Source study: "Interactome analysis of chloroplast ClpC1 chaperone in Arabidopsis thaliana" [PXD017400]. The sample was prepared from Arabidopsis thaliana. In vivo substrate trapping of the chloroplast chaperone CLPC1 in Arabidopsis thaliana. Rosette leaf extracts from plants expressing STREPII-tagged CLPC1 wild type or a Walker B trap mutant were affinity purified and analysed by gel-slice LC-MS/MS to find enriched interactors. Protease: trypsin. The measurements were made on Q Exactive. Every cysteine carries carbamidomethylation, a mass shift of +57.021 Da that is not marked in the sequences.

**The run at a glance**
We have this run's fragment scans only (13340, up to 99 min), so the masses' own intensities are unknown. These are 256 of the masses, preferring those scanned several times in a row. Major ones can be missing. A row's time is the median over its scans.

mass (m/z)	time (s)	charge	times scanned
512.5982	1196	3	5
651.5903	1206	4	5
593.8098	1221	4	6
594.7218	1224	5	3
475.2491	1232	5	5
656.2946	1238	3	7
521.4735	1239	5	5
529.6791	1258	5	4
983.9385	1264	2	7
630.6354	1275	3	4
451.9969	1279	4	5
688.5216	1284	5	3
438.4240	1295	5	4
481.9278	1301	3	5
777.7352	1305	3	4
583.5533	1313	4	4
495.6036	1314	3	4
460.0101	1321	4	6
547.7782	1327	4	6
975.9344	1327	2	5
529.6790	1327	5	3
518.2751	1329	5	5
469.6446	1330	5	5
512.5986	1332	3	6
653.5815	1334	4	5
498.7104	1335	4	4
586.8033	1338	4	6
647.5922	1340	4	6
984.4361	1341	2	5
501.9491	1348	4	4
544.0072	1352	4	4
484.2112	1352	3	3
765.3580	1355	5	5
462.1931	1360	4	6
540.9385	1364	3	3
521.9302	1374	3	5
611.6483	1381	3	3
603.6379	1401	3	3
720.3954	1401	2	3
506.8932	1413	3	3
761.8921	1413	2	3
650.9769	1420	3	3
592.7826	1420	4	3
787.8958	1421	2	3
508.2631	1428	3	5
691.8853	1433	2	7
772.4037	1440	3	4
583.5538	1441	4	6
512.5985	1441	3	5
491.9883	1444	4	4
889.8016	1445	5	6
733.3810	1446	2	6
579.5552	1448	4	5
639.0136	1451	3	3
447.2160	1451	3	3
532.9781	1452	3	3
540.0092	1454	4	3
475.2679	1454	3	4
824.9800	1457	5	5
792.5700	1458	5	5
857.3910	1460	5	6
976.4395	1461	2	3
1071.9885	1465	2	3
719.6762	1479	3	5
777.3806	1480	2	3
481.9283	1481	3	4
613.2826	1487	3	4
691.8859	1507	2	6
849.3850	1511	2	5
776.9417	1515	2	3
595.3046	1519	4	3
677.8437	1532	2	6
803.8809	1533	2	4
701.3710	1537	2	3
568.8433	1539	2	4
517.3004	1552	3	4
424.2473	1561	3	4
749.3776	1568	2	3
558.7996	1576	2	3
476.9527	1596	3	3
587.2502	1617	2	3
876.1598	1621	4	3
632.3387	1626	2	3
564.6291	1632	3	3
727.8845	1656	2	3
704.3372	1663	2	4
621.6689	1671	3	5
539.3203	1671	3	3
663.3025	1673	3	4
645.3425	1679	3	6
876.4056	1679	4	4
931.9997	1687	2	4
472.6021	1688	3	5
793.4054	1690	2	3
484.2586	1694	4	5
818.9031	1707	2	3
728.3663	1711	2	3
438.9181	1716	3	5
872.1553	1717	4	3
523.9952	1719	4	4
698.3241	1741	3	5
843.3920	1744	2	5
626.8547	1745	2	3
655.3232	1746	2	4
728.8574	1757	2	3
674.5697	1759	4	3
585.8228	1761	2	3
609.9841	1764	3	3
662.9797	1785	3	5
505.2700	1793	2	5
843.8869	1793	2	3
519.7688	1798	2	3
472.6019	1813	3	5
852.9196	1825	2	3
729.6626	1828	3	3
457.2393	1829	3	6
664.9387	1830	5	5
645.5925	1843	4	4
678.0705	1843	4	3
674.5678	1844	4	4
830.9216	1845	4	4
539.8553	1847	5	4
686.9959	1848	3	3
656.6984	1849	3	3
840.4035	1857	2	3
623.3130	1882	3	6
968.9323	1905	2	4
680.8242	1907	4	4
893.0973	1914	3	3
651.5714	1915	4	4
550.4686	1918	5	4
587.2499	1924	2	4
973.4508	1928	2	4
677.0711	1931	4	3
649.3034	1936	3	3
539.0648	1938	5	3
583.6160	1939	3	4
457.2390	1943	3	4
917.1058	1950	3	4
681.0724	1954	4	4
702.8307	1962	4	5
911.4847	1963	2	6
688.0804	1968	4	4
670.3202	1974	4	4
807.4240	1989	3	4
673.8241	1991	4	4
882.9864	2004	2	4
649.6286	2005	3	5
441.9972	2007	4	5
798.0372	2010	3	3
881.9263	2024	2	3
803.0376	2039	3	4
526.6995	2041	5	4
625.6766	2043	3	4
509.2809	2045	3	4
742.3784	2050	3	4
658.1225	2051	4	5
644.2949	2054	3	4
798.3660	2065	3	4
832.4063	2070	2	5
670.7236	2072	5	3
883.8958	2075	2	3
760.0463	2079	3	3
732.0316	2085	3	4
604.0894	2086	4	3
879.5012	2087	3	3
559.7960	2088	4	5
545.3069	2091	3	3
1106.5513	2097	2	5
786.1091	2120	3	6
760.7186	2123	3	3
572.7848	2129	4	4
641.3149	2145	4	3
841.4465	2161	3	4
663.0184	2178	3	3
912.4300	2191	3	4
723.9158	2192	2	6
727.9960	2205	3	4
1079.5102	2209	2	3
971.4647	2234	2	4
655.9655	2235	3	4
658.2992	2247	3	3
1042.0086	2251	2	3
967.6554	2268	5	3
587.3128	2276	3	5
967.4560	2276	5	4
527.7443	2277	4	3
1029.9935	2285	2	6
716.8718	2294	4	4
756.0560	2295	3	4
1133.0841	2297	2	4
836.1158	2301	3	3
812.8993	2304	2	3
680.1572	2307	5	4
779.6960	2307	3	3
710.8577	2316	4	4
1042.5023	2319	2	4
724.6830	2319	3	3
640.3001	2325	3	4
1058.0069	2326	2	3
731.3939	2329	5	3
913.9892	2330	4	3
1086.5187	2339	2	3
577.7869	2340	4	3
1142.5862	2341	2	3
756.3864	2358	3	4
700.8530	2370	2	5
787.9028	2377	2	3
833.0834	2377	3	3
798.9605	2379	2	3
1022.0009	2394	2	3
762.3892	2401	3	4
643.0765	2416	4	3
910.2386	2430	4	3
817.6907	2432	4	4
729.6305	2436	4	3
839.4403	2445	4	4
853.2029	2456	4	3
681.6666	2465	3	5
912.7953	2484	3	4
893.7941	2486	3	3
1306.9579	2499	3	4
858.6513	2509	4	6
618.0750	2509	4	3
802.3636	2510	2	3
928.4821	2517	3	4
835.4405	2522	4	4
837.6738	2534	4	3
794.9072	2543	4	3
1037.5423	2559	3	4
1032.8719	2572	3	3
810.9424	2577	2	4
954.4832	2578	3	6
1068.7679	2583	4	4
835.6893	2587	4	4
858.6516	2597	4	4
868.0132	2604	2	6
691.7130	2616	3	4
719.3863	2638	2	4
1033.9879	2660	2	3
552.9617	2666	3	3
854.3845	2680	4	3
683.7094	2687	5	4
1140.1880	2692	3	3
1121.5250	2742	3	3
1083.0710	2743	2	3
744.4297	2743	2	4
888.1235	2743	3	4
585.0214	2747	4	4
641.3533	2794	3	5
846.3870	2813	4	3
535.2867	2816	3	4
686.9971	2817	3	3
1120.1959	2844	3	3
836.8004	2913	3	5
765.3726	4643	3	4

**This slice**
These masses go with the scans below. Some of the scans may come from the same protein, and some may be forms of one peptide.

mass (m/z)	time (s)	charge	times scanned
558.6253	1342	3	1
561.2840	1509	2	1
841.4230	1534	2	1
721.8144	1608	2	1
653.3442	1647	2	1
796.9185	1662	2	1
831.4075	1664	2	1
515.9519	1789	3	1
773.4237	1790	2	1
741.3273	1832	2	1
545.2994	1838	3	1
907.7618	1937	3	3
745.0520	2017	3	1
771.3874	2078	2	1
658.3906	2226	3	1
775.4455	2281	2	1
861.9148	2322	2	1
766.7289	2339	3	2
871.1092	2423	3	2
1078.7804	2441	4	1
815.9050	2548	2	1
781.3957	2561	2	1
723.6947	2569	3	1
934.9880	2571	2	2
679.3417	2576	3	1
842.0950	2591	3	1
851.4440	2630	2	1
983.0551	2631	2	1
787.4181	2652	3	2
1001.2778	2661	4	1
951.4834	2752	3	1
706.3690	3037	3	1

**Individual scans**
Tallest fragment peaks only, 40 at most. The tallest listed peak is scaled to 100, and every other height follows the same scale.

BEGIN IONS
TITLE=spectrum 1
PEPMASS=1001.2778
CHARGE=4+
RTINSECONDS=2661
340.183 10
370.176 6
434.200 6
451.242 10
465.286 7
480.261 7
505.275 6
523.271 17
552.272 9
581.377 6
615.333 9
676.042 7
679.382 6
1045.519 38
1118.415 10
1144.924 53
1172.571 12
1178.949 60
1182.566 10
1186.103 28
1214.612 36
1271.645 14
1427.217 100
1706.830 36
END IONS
Ranking:
1) GPNTVTPEILKPDVIGPGVNILAGW(+31.99)SDAIGPTGLDKDSR: doubtful, 35%
2) another sequence or form: leaning, 65%
From: Subtilisin-like protease SBT1.8 (SBT1.8, Q9ZUF6), if the peptide is right
Assigned peaks: {"370.18": "b4", "505.28": "y4", "523.27": "y10^2+", "552.27": "b6-H2O", "615.33": "y12^2+", "1045.52": "y10", "1144.92": "y33^3+", "1186.10": "y23^2+", "1214.61": "y24^2+", "1706.83": "y16"}

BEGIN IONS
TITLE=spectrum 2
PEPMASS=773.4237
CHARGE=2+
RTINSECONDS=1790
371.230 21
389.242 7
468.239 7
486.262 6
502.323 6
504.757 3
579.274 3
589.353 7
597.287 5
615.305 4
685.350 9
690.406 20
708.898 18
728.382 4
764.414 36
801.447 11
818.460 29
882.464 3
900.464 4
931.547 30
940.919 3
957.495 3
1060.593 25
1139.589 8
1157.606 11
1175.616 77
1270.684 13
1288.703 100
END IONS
Ranking:
1) EKLDEIQTSLLEK: confident, 99%
From: Proline--tRNA ligase, chloroplastic/mitochondrial (OVA6, Q9FYR6)
Assigned peaks: {"371.23": "b3", "389.24": "y3", "468.24": "b4-H2O", "486.26": "b4", "502.32": "y4", "589.35": "y5", "597.29": "b5-H2O", "615.31": "b5", "690.41": "y6", "708.90": "y12^2+", "728.38": "b6", "764.41": "precursor-H2O^2+", "801.45": "y7-NH3", "818.46": "y7", "931.55": "y8", "957.50": "b8", "1060.59": "y9", "1139.59": "b10-H2O", "1157.61": "b10", "1175.62": "y10", "1270.68": "b11", "1288.70": "y11"}

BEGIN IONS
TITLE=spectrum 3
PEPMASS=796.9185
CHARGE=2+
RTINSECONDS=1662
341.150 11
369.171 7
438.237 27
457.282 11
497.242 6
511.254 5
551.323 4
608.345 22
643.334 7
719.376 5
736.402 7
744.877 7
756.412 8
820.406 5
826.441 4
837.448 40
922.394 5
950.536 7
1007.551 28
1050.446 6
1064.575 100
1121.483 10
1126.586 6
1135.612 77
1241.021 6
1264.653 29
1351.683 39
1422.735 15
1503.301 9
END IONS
Ranking:
1) VAASEAGGITQGIGAYK: confident, 99%
From: Translation initiation factor IF-2, chloroplastic (At1g17220, Q9SHI1)
Assigned peaks: {"438.24": "y4", "511.25": "b6-H2O", "551.32": "y5", "608.35": "y6", "719.38": "y7-NH3", "736.40": "y7", "837.45": "y8", "950.54": "y9", "1007.55": "y10", "1064.58": "y11", "1135.61": "y12", "1264.65": "y13", "1351.68": "y14", "1422.74": "y15"}

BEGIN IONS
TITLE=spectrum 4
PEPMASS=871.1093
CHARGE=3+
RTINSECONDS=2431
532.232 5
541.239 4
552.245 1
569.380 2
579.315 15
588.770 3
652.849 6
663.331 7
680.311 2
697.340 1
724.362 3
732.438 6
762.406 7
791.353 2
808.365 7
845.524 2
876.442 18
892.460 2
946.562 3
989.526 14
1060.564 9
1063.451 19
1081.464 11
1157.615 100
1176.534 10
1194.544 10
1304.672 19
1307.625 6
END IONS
Ranking:
1) LYQM(+15.99)QQN(+0.98)GTLLFPAINVNDSVTK: fairly confident, 95%
From: Adenosylhomocysteinase 1 (SAHH1, O23255)
Assigned peaks: {"552.25": "b4", "579.32": "y11^2+", "652.85": "y12^2+", "663.33": "y6", "680.31": "b5", "762.41": "y7", "808.37": "b6", "876.44": "y8", "989.53": "y9", "1060.56": "y10", "1063.45": "b9-H2O", "1081.46": "b9", "1157.62": "y11", "1176.53": "b10-H2O", "1194.54": "b10", "1304.67": "y12", "1307.63": "b11"}

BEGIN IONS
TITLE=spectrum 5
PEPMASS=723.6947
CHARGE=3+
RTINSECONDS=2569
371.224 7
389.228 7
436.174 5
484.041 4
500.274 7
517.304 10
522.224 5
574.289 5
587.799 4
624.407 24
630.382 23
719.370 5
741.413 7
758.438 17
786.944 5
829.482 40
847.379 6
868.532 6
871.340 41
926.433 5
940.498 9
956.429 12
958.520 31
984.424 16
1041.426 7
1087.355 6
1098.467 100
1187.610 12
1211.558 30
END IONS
Ranking:
1) APLESYADIGGLEAQIQEIK with an aluminium ion in place of three protons (+23.958 Da); the site is not settled: tentative, 40%
2) another sequence or form: tentative, 60%
From: 26S proteasome regulatory subunit 4 homolog A (RPT2A, Q9SZD4) (or a close relative), if the peptide is right
Assigned peaks: {"371.22": "y3-H2O", "500.27": "y4-NH3", "517.30": "y4", "630.38": "y5", "719.37": "y13^2+", "741.41": "y6-NH3", "758.44": "y6", "829.48": "y7", "871.34": "b8", "940.50": "y8-H2O", "956.43": "a9", "958.52": "y8", "984.42": "b9", "1098.47": "b11", "1211.56": "b12"}

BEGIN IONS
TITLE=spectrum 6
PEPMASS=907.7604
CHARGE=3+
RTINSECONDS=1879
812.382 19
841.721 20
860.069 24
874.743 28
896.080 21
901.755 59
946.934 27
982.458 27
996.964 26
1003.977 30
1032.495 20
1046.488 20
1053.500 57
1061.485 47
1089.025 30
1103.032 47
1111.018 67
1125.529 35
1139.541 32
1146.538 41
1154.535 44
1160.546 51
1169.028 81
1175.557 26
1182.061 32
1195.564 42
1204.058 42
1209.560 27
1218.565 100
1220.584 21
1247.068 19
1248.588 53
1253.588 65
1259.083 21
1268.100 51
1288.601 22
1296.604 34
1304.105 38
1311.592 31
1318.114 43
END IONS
Ranking: none found

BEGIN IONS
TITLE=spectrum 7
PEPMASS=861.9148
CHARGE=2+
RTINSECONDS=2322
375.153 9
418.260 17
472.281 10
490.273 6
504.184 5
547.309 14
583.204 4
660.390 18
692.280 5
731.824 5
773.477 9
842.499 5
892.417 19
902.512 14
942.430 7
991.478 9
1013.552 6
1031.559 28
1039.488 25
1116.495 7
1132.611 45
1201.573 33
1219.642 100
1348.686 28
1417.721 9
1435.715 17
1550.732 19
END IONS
Ranking:
1) ATDSESTEEIIESALK: confident, 99%
From: Pyruvate kinase (At5g63680, Q0WN17)
Assigned peaks: {"375.15": "b4", "418.26": "y4", "547.31": "y5", "660.39": "y6", "692.28": "b7", "773.48": "y7", "902.51": "y8", "1013.55": "y9-H2O", "1031.56": "y9", "1132.61": "y10", "1219.64": "y11", "1348.69": "y12", "1417.72": "y13-H2O", "1435.72": "y13", "1550.73": "y14"}

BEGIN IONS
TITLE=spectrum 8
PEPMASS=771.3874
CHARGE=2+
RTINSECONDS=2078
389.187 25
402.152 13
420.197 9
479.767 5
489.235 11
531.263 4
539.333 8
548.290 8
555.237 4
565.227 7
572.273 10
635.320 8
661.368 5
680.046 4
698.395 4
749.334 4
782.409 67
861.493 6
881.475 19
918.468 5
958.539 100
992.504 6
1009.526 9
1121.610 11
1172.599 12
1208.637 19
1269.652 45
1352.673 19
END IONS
Ranking:
1) SGQPYQVPIYDFK: confident, 99%
From: Uridine/cytidine kinase UKL1, chloroplastic (UKL1, Q9FKS0)
Assigned peaks: {"489.24": "internal PIYD", "572.27": "y4", "782.41": "y6", "881.48": "y7", "992.50": "y8-NH3", "1009.53": "y8", "1172.60": "y9", "1269.65": "y10"}

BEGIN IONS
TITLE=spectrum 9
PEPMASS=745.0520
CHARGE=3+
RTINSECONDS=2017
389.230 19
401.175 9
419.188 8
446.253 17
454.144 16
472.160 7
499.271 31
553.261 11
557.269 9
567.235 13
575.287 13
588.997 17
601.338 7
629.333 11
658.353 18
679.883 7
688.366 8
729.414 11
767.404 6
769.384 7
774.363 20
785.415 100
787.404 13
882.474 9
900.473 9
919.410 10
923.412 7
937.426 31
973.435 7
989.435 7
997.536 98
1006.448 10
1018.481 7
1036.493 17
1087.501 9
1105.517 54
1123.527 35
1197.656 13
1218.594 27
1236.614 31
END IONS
Ranking:
1) LSKDQSDYVSIPIEGPYKPP: fairly confident, 90%
From: Adenosylhomocysteinase 1 (SAHH1, O23255)
Assigned peaks: {"499.27": "y9^2+", "553.26": "b10-H2O^2+", "601.34": "y5", "658.35": "y6", "769.38": "y7-H2O", "774.36": "b7", "787.40": "y7", "882.47": "y8-H2O", "900.47": "y8", "919.41": "b8-H2O", "937.43": "b8", "997.54": "y9", "1018.48": "b9-H2O", "1036.49": "b9", "1105.52": "b10-H2O", "1123.53": "b10", "1197.66": "y11", "1218.59": "b11-H2O", "1236.61": "b11"}

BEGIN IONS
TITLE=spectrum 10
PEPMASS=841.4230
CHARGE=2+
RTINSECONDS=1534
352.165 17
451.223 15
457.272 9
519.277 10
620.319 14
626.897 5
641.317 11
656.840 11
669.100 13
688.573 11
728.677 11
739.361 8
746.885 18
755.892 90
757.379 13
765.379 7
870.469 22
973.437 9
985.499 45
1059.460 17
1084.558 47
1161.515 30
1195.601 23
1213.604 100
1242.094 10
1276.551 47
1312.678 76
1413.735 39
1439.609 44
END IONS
Ranking:
1) GNPTVEVDIHTSN(+0.98)GIK: fairly confident, 90%
From: Bifunctional enolase 2/transcriptional activator (ENO2, P25696)
Assigned peaks: {"352.17": "b4-H2O", "451.22": "b5-H2O", "519.28": "y5", "620.32": "y6", "641.32": "internal PTVEVD", "656.84": "y12^2+", "739.36": "y7-H2O", "746.89": "y14-H2O^2+", "755.89": "y14^2+", "757.38": "y7", "870.47": "y8", "985.50": "y9", "1084.56": "y10", "1195.60": "y11-H2O", "1213.60": "y11", "1312.68": "y12", "1413.74": "y13"}

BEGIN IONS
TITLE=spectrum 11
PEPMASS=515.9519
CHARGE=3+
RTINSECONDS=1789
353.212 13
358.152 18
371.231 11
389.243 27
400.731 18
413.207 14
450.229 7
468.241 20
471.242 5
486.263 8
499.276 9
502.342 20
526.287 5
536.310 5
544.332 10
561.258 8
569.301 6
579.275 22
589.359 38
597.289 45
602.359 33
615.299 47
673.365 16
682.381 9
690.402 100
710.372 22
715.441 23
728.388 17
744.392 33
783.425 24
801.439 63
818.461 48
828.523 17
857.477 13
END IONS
Same neutral mass as scan 2, at another charge and at about the same time. The peaks in common include scan 2's b3, b4, b5, b6, y3, y5, y6 and y7.
Ranking:
1) EKLDEIQTSLLEK: confident, 99%
From: Proline--tRNA ligase, chloroplastic/mitochondrial (OVA6, Q9FYR6)
Assigned peaks: {"353.21": "b3-H2O", "371.23": "b3", "389.24": "y3", "400.73": "y7-H2O^2+", "468.24": "b4-H2O", "486.26": "b4", "589.36": "y5", "597.29": "b5-H2O", "615.30": "b5", "673.37": "y6-NH3", "690.40": "y6", "710.37": "b6-H2O", "728.39": "b6", "801.44": "y7-NH3", "818.46": "y7"}

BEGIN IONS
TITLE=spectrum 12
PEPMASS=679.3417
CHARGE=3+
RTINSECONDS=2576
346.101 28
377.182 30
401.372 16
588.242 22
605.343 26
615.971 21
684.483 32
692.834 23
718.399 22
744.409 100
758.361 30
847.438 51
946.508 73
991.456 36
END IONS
Ranking:
1) QVM(+15.99)ETLTGDVVELTEDIK: tentative, 60%
2) another sequence or form: tentative, 40%
From: UPF0496 protein At3g28290 (At3g28290, P0DI78), if the peptide is right
Assigned peaks: {"588.24": "b5-NH3", "718.40": "y6", "847.44": "y7", "946.51": "y8", "991.46": "b9"}

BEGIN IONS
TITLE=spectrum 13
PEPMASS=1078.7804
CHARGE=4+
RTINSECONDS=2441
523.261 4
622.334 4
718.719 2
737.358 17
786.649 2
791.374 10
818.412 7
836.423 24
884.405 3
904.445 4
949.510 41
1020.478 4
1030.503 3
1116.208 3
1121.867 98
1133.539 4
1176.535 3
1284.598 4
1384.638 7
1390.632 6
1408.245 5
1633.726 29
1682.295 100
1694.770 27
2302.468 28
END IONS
Ranking: no reliable match

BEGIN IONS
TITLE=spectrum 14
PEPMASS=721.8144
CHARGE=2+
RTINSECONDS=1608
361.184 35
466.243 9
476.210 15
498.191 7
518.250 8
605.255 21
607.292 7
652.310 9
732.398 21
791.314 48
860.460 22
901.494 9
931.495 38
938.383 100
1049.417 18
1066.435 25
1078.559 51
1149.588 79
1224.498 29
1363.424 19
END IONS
Ranking:
1) AFGTQFADEN(+0.98)GER: confident, 99%
From: Proline--tRNA ligase, chloroplastic/mitochondrial (OVA6, Q9FYR6)
Assigned peaks: {"361.18": "y3", "476.21": "y4", "605.26": "y5", "652.31": "b6", "791.31": "y7", "938.38": "y8", "1049.42": "y9-NH3", "1066.44": "y9", "1224.50": "y11"}

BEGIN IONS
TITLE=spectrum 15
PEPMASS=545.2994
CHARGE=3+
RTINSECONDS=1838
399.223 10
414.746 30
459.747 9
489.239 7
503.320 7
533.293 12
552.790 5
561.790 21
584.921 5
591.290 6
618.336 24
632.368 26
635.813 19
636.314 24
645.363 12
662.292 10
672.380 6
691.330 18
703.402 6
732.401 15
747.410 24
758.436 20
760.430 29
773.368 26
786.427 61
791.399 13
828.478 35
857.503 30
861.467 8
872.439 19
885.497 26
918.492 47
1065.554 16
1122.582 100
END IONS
Ranking:
1) AVDIIGFGTGAEVEKK: confident, 99%
From: Leucine aminopeptidase 1 (LAP1, P30184)
Assigned peaks: {"399.22": "b4", "459.75": "y9^2+", "503.32": "y4", "533.29": "y10^2+", "552.79": "y11-H2O^2+", "561.79": "y11^2+", "618.34": "y12^2+", "632.37": "y5", "703.40": "y6", "732.40": "y14^2+", "760.43": "y7", "861.47": "y8", "918.49": "y9", "1065.55": "y10", "1122.58": "y11"}

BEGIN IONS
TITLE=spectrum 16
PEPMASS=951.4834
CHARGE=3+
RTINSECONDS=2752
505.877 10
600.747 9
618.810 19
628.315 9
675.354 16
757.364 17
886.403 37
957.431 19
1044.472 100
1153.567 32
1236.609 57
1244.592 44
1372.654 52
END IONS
Ranking:
1) LPTPTLDAESQTLLQSISAEGGYAYAR: fairly confident, 90%
From: hypothetical protein (AT9943_LOCUS11604, A0A7G2EN27)
Assigned peaks: {"757.36": "y7", "886.40": "y8", "957.43": "y9", "1044.47": "y10", "1153.57": "b11", "1236.61": "b12-H2O", "1244.59": "y12", "1372.65": "y13"}

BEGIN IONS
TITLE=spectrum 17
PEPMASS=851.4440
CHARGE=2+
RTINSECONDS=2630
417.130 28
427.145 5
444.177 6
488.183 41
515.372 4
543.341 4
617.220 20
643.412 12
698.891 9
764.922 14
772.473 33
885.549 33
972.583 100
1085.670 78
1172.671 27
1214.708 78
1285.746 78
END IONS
Ranking:
1) (+42.01)-MDQAELSIEQVLKR: confident, 99%
From: V-type proton ATPase subunit H (VHA-H, Q9LX65)
Assigned peaks: {"444.18": "internal DQAE", "488.18": "b4", "515.37": "y4", "543.34": "y9^2+", "617.22": "b5", "698.89": "y12-NH3^2+", "764.92": "y13^2+", "772.47": "y6", "885.55": "y7", "972.58": "y8", "1085.67": "y9", "1214.71": "y10", "1285.75": "y11"}

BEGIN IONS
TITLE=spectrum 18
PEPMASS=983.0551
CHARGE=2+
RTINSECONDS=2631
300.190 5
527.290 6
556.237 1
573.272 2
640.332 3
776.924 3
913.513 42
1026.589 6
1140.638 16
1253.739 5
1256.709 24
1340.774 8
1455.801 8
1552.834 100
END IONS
Ranking:
1) IVSLPDSLNIPLANLETR: fairly confident, 90%
From: Adenylyltransferase and sulfurtransferase MOCS3 (MOCS3, Q9ZNW0)
Assigned peaks: {"300.19": "b3", "640.33": "internal PDSLNI", "776.92": "y14^2+", "913.51": "y8", "1026.59": "y9", "1140.64": "y10", "1253.74": "y11", "1340.77": "y12", "1455.80": "y13", "1552.83": "y14"}

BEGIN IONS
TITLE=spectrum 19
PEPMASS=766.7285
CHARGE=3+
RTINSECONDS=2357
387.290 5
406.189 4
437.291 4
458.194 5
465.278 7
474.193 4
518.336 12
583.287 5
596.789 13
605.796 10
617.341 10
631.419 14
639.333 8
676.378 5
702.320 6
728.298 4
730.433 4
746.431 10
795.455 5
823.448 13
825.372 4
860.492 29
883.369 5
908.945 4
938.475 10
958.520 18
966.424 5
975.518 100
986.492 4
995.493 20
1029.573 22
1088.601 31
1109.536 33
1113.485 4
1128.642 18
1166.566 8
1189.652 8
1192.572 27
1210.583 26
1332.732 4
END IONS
Ranking: no peptide assigned

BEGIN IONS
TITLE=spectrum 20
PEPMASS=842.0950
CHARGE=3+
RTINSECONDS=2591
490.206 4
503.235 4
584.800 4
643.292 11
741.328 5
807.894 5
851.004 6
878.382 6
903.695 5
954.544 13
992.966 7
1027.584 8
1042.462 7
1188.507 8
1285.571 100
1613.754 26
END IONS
Ranking:
1) LVSAAVEQLNTLPFYHSFW(+31.99)NR: doubtful, 35%
2) another sequence or form: leaning, 65%
From: Gamma-aminobutyrate transaminase POP2, mitochondrial (POP2, Q94CE5), if the peptide is right
Assigned peaks: {"490.21": "y3-NH3", "643.29": "y9^2+", "741.33": "y5", "878.38": "y6", "1188.51": "y8", "1285.57": "y9", "1613.75": "y12"}

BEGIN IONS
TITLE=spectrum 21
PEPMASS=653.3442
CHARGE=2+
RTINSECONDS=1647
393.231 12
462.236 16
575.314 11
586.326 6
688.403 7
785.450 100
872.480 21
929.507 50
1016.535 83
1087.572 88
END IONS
Ranking:
1) AFASGSPIIGETR: confident, 99%
From: Gamma-aminobutyrate transaminase POP2, mitochondrial (POP2, Q94CE5)
Assigned peaks: {"393.23": "y7^2+", "462.24": "y4", "575.31": "y5", "688.40": "y6", "785.45": "y7", "872.48": "y8", "929.51": "y9", "1016.54": "y10", "1087.57": "y11"}

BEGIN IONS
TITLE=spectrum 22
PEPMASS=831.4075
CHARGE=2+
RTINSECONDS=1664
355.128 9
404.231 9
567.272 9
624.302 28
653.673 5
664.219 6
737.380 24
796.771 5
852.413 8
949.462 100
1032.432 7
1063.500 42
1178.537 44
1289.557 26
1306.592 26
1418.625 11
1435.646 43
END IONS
Ranking:
1) LLEQDNPDLGYDAAK: confident, 99%
From: Chaperonin CPN60, mitochondrial (CPN60, P29197) (or a close relative)
Assigned peaks: {"567.27": "y5", "624.30": "y6", "737.38": "y7", "852.41": "y8", "949.46": "y9", "1063.50": "y10", "1178.54": "y11", "1289.56": "y12-NH3", "1306.59": "y12", "1418.63": "y13-NH3", "1435.65": "y13"}

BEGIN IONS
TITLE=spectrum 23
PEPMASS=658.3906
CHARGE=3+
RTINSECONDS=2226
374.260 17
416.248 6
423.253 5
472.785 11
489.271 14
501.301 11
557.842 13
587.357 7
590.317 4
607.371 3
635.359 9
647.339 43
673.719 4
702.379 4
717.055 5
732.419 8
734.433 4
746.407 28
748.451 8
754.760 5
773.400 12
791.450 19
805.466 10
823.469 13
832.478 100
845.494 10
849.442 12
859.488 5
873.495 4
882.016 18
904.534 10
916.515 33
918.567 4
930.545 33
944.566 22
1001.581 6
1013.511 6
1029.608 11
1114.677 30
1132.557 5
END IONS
Ranking:
1) LPVPRPGQVLGLVGTN(+0.98)GIGK: fairly confident, 90%
From: ABC transporter E family member 2 (ABCE2, Q8LPJ4)
Assigned peaks: {"423.25": "b8^2+", "472.79": "b9^2+", "489.27": "y5", "557.84": "b11^2+", "590.32": "y6", "647.34": "y7", "734.43": "b15-NH3^2+", "746.41": "y8", "791.45": "b16-H2O^2+", "823.47": "y17-H2O^2+", "832.48": "y17^2+", "845.49": "b8", "859.49": "y9", "873.50": "y18-NH3^2+", "882.02": "y18^2+", "916.52": "y10", "930.55": "y19^2+", "944.57": "b9", "1029.61": "y11", "1114.68": "b11"}

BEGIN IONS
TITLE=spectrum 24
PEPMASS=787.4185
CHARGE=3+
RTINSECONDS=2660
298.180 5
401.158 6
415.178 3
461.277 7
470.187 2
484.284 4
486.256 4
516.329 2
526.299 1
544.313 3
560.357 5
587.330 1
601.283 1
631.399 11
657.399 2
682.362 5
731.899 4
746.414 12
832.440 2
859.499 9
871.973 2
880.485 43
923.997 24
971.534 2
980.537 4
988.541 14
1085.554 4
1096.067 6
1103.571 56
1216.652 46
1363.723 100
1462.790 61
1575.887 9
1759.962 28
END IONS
Ranking:
1) VADDLSPSIVFIDEIDAVGTKR: confident, 99%
From: 26S proteasome regulatory subunit 4 homolog A (RPT2A, Q9SZD4) (or a close relative)
Assigned peaks: {"461.28": "y4", "486.26": "y9-NH3^2+", "544.31": "internal PSIVF", "560.36": "y5", "601.28": "b6", "657.40": "internal PSIVFI", "682.36": "y12^2+", "731.90": "y13^2+", "746.41": "y7", "859.50": "y8", "871.97": "y16-NH3^2+", "880.49": "y16^2+", "924.00": "y17^2+", "980.54": "y18^2+", "988.54": "y9", "1085.55": "y10-H2O", "1103.57": "y10", "1216.65": "y11", "1363.72": "y12", "1462.79": "y13", "1575.89": "y14", "1759.96": "y16"}

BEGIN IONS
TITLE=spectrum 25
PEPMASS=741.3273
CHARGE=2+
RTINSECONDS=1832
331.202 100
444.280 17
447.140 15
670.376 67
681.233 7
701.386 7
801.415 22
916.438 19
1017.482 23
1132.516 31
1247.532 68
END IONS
Ranking:
1) SFDDTDMPEIPSK: confident, 99%
From: Subtilisin-like protease SBT1.8 (SBT1.8, Q9ZUF6)
Assigned peaks: {"331.20": "y3", "444.28": "y4", "670.38": "y6", "681.23": "b6", "801.42": "y7", "916.44": "y8", "1017.48": "y9", "1132.52": "y10", "1247.53": "y11"}

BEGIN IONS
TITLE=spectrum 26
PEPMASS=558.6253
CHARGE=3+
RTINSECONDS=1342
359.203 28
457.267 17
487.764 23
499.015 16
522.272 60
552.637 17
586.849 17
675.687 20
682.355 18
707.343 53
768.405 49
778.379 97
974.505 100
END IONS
Ranking:
1) ASNEGKLPVAGQYSPR: fairly confident, 90%
From: 6-phosphogluconate dehydrogenase, decarboxylating 3, chloroplastic (PGD3, Q9FFR3)
Assigned peaks: {"359.20": "y3", "487.76": "y9^2+", "522.27": "y4", "682.36": "b7-H2O", "707.34": "y6", "778.38": "y7", "974.51": "y9"}

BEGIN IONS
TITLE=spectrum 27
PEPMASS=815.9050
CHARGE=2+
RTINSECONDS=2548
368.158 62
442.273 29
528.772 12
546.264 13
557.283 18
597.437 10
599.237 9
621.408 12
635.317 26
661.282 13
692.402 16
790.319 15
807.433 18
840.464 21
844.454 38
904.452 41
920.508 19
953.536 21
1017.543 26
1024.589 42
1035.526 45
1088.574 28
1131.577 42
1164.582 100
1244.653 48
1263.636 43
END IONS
Ranking:
1) YGFVEDIDSFTIPK: fairly confident, 90%
From: Iron-sulfur cluster assembly SufBD family protein ABCI8, chloroplastic (ABCI8, Q9ZS97)
Assigned peaks: {"368.16": "b3", "692.40": "y6", "807.43": "y7", "920.51": "y8", "1017.54": "y9-H2O", "1035.53": "y9", "1164.58": "y10", "1263.64": "y11"}
Another precursor seems to contribute: RSVYEPLQTGLIAIDSM(+15.99)IPIGR, charge 3, m/z 815.78; its peaks: b5 635.32, y8 904.45, y10 1088.57, b10 1131.58

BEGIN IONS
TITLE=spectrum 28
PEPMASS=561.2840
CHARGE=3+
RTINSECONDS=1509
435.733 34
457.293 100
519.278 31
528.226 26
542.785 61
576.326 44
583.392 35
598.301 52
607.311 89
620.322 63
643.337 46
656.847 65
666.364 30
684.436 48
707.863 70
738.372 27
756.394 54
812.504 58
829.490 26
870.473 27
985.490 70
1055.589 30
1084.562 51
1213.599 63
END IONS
The same neutral mass as scan 10, at another charge and at about the same time. The peaks in common include scan 10's y5, y6, y8, y9, y10, y11 and y12^2+.
Ranking:
1) GNPTVEVDIHTSN(+0.98)GIK: fairly confident, 85%
2) another sequence or form: doubtful, 15%
From: Bifunctional enolase 2/transcriptional activator (ENO2, P25696)
Assigned peaks: {"435.73": "y8^2+", "519.28": "y5", "542.79": "y10^2+", "598.30": "y11-H2O^2+", "607.31": "y11^2+", "620.32": "y6", "656.85": "y12^2+", "870.47": "y8", "985.49": "y9", "1084.56": "y10", "1213.60": "y11"}

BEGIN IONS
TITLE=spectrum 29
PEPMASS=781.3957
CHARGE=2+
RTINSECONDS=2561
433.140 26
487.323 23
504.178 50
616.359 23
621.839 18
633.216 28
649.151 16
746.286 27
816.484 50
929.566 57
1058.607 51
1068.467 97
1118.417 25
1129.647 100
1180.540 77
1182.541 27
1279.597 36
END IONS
Ranking:
1) (+42.01)-M(+15.99)DQAELSIEQVLK: confident, 99%
From: V-type proton ATPase subunit H (VHA-H, Q9LX65)
Assigned peaks: {"433.14": "b3", "487.32": "y4", "504.18": "b4", "616.36": "y5", "633.22": "b5", "816.48": "y7", "929.57": "y8", "1058.61": "y9", "1129.65": "y10"}

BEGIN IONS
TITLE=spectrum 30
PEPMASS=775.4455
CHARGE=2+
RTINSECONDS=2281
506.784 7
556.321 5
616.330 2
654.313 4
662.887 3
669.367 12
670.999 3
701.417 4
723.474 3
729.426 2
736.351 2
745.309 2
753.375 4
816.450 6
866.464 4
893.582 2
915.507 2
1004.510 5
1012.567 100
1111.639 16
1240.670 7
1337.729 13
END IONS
Ranking:
1) LVPEVPVDVNEVLK: confident, 99%
From: hypothetical protein (AT9943_LOCUS11604, A0A7G2EN27)
Assigned peaks: {"506.78": "y9^2+", "556.32": "y10^2+", "669.37": "y12^2+", "701.42": "y6", "816.45": "y7", "915.51": "y8", "1012.57": "y9", "1111.64": "y10", "1240.67": "y11", "1337.73": "y12"}

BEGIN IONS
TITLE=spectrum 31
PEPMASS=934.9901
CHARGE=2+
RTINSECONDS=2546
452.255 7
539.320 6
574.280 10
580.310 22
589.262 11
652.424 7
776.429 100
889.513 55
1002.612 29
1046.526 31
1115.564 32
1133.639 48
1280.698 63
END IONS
Ranking:
1) LAM(+15.99)QEFMILPVGAASFK: fairly confident, 90%
From: Bifunctional enolase 2/transcriptional activator (ENO2, P25696)
Assigned peaks: {"452.26": "y4", "580.31": "y6", "589.26": "b5", "776.43": "y8", "889.51": "y9", "1002.61": "y10", "1133.64": "y11", "1280.70": "y12"}

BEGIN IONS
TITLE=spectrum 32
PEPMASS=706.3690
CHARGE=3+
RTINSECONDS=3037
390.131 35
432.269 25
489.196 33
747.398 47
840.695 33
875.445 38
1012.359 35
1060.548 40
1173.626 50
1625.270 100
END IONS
Ranking:
1) (+42.01)-AM(+15.99)EVTQLLINAQSIDGTVR: fairly confident, 90%
From: Importin subunit beta-1 (KPNB1, Q9FJD4)
Assigned peaks: {"390.13": "b3", "489.20": "b4", "747.40": "y7", "875.45": "y8", "1060.55": "y10", "1173.63": "y11"}

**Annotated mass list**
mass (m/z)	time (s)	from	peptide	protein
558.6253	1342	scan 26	ASNEGKLPVAGQYSPR	PGD3
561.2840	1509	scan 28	GNPTVEVDIHTSN(+0.98)GIK	ENO2
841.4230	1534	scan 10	GNPTVEVDIHTSN(+0.98)GIK	ENO2
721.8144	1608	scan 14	AFGTQFADEN(+0.98)GER	OVA6
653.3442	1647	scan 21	AFASGSPIIGETR	POP2
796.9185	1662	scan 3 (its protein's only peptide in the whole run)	VAASEAGGITQGIGAYK	At1g17220 (rests on one peptide)
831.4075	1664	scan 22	LLEQDNPDLGYDAAK	CPN60 (or a close relative)
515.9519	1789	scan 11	EKLDEIQTSLLEK	OVA6
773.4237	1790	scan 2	EKLDEIQTSLLEK	OVA6
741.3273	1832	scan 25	SFDDTDMPEIPSK	SBT1.8
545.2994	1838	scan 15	AVDIIGFGTGAEVEKK	LAP1
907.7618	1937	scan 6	unknown	-
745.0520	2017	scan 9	LSKDQSDYVSIPIEGPYKPP	SAHH1
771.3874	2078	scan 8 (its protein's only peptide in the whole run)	SGQPYQVPIYDFK	UKL1 (rests on one peptide)
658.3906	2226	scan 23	LPVPRPGQVLGLVGTN(+0.98)GIGK	ABCE2
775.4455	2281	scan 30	LVPEVPVDVNEVLK	hypothetical protein (A0A7G2EN27)
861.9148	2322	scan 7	ATDSESTEEIIESALK	Pyruvate kinase (Q0WN17)
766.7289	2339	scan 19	unknown	-
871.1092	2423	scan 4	LYQM(+15.99)QQN(+0.98)GTLLFPAINVNDSVTK	SAHH1
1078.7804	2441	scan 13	unknown	-
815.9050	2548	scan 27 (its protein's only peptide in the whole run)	YGFVEDIDSFTIPK	ABCI8 (rests on one peptide)
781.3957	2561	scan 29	(+42.01)-M(+15.99)DQAELSIEQVLK	VHA-H
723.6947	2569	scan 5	APLESYADIGGLEAQIQEIK with an aluminium ion in place of three protons (+23.958 Da); the site is not settled (only a guess)	RPT2A (or a close relative), if the peptide is right
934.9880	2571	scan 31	LAM(+15.99)QEFMILPVGAASFK	ENO2
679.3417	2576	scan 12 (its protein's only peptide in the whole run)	QVM(+15.99)ETLTGDVVELTEDIK (uncertain)	At3g28290, if the peptide is right (rests on one peptide)
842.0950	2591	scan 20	LVSAAVEQLNTLPFYHSFW(+31.99)NR (only a guess)	POP2, if the peptide is right
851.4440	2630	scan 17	(+42.01)-MDQAELSIEQVLKR	VHA-H
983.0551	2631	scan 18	IVSLPDSLNIPLANLETR	MOCS3
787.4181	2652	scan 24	VADDLSPSIVFIDEIDAVGTKR	RPT2A (or a close relative)
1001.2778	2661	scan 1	GPNTVTPEILKPDVIGPGVNILAGW(+31.99)SDAIGPTGLDKDSR (only a guess)	SBT1.8, if the peptide is right
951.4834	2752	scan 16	LPTPTLDAESQTLLQSISAEGGYAYAR	hypothetical protein (A0A7G2EN27)
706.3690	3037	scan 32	(+42.01)-AM(+15.99)EVTQLLINAQSIDGTVR	KPNB1

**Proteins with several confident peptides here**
- Scans 2, 11 and 14: 2 peptides of Proline--tRNA ligase, chloroplastic/mitochondrial (OVA6, Q9FYR6). These scans cover residues 298-310 and 450-462 of its 543 residues.
- Scans 4 and 9: 2 peptides of Adenosylhomocysteinase 1 (SAHH1, O23255). These scans cover residues 213-235 and 462-481 of its 485 residues.
- Scans 10, 28 and 31: 2 peptides of Bifunctional enolase 2/transcriptional activator (ENO2, P25696). These scans cover residues 17-32 and 168-184 of its 444 residues.
- Scans 16 and 30: 2 peptides of hypothetical protein (AT9943_LOCUS11604, A0A7G2EN27). These scans cover residues 17-43 and 152-165 of its 443 residues.
- Scans 17 and 29: 2 peptides of V-type proton ATPase subunit H (VHA-H, Q9LX65). These scans cover residues 1-14 of its 441 residues.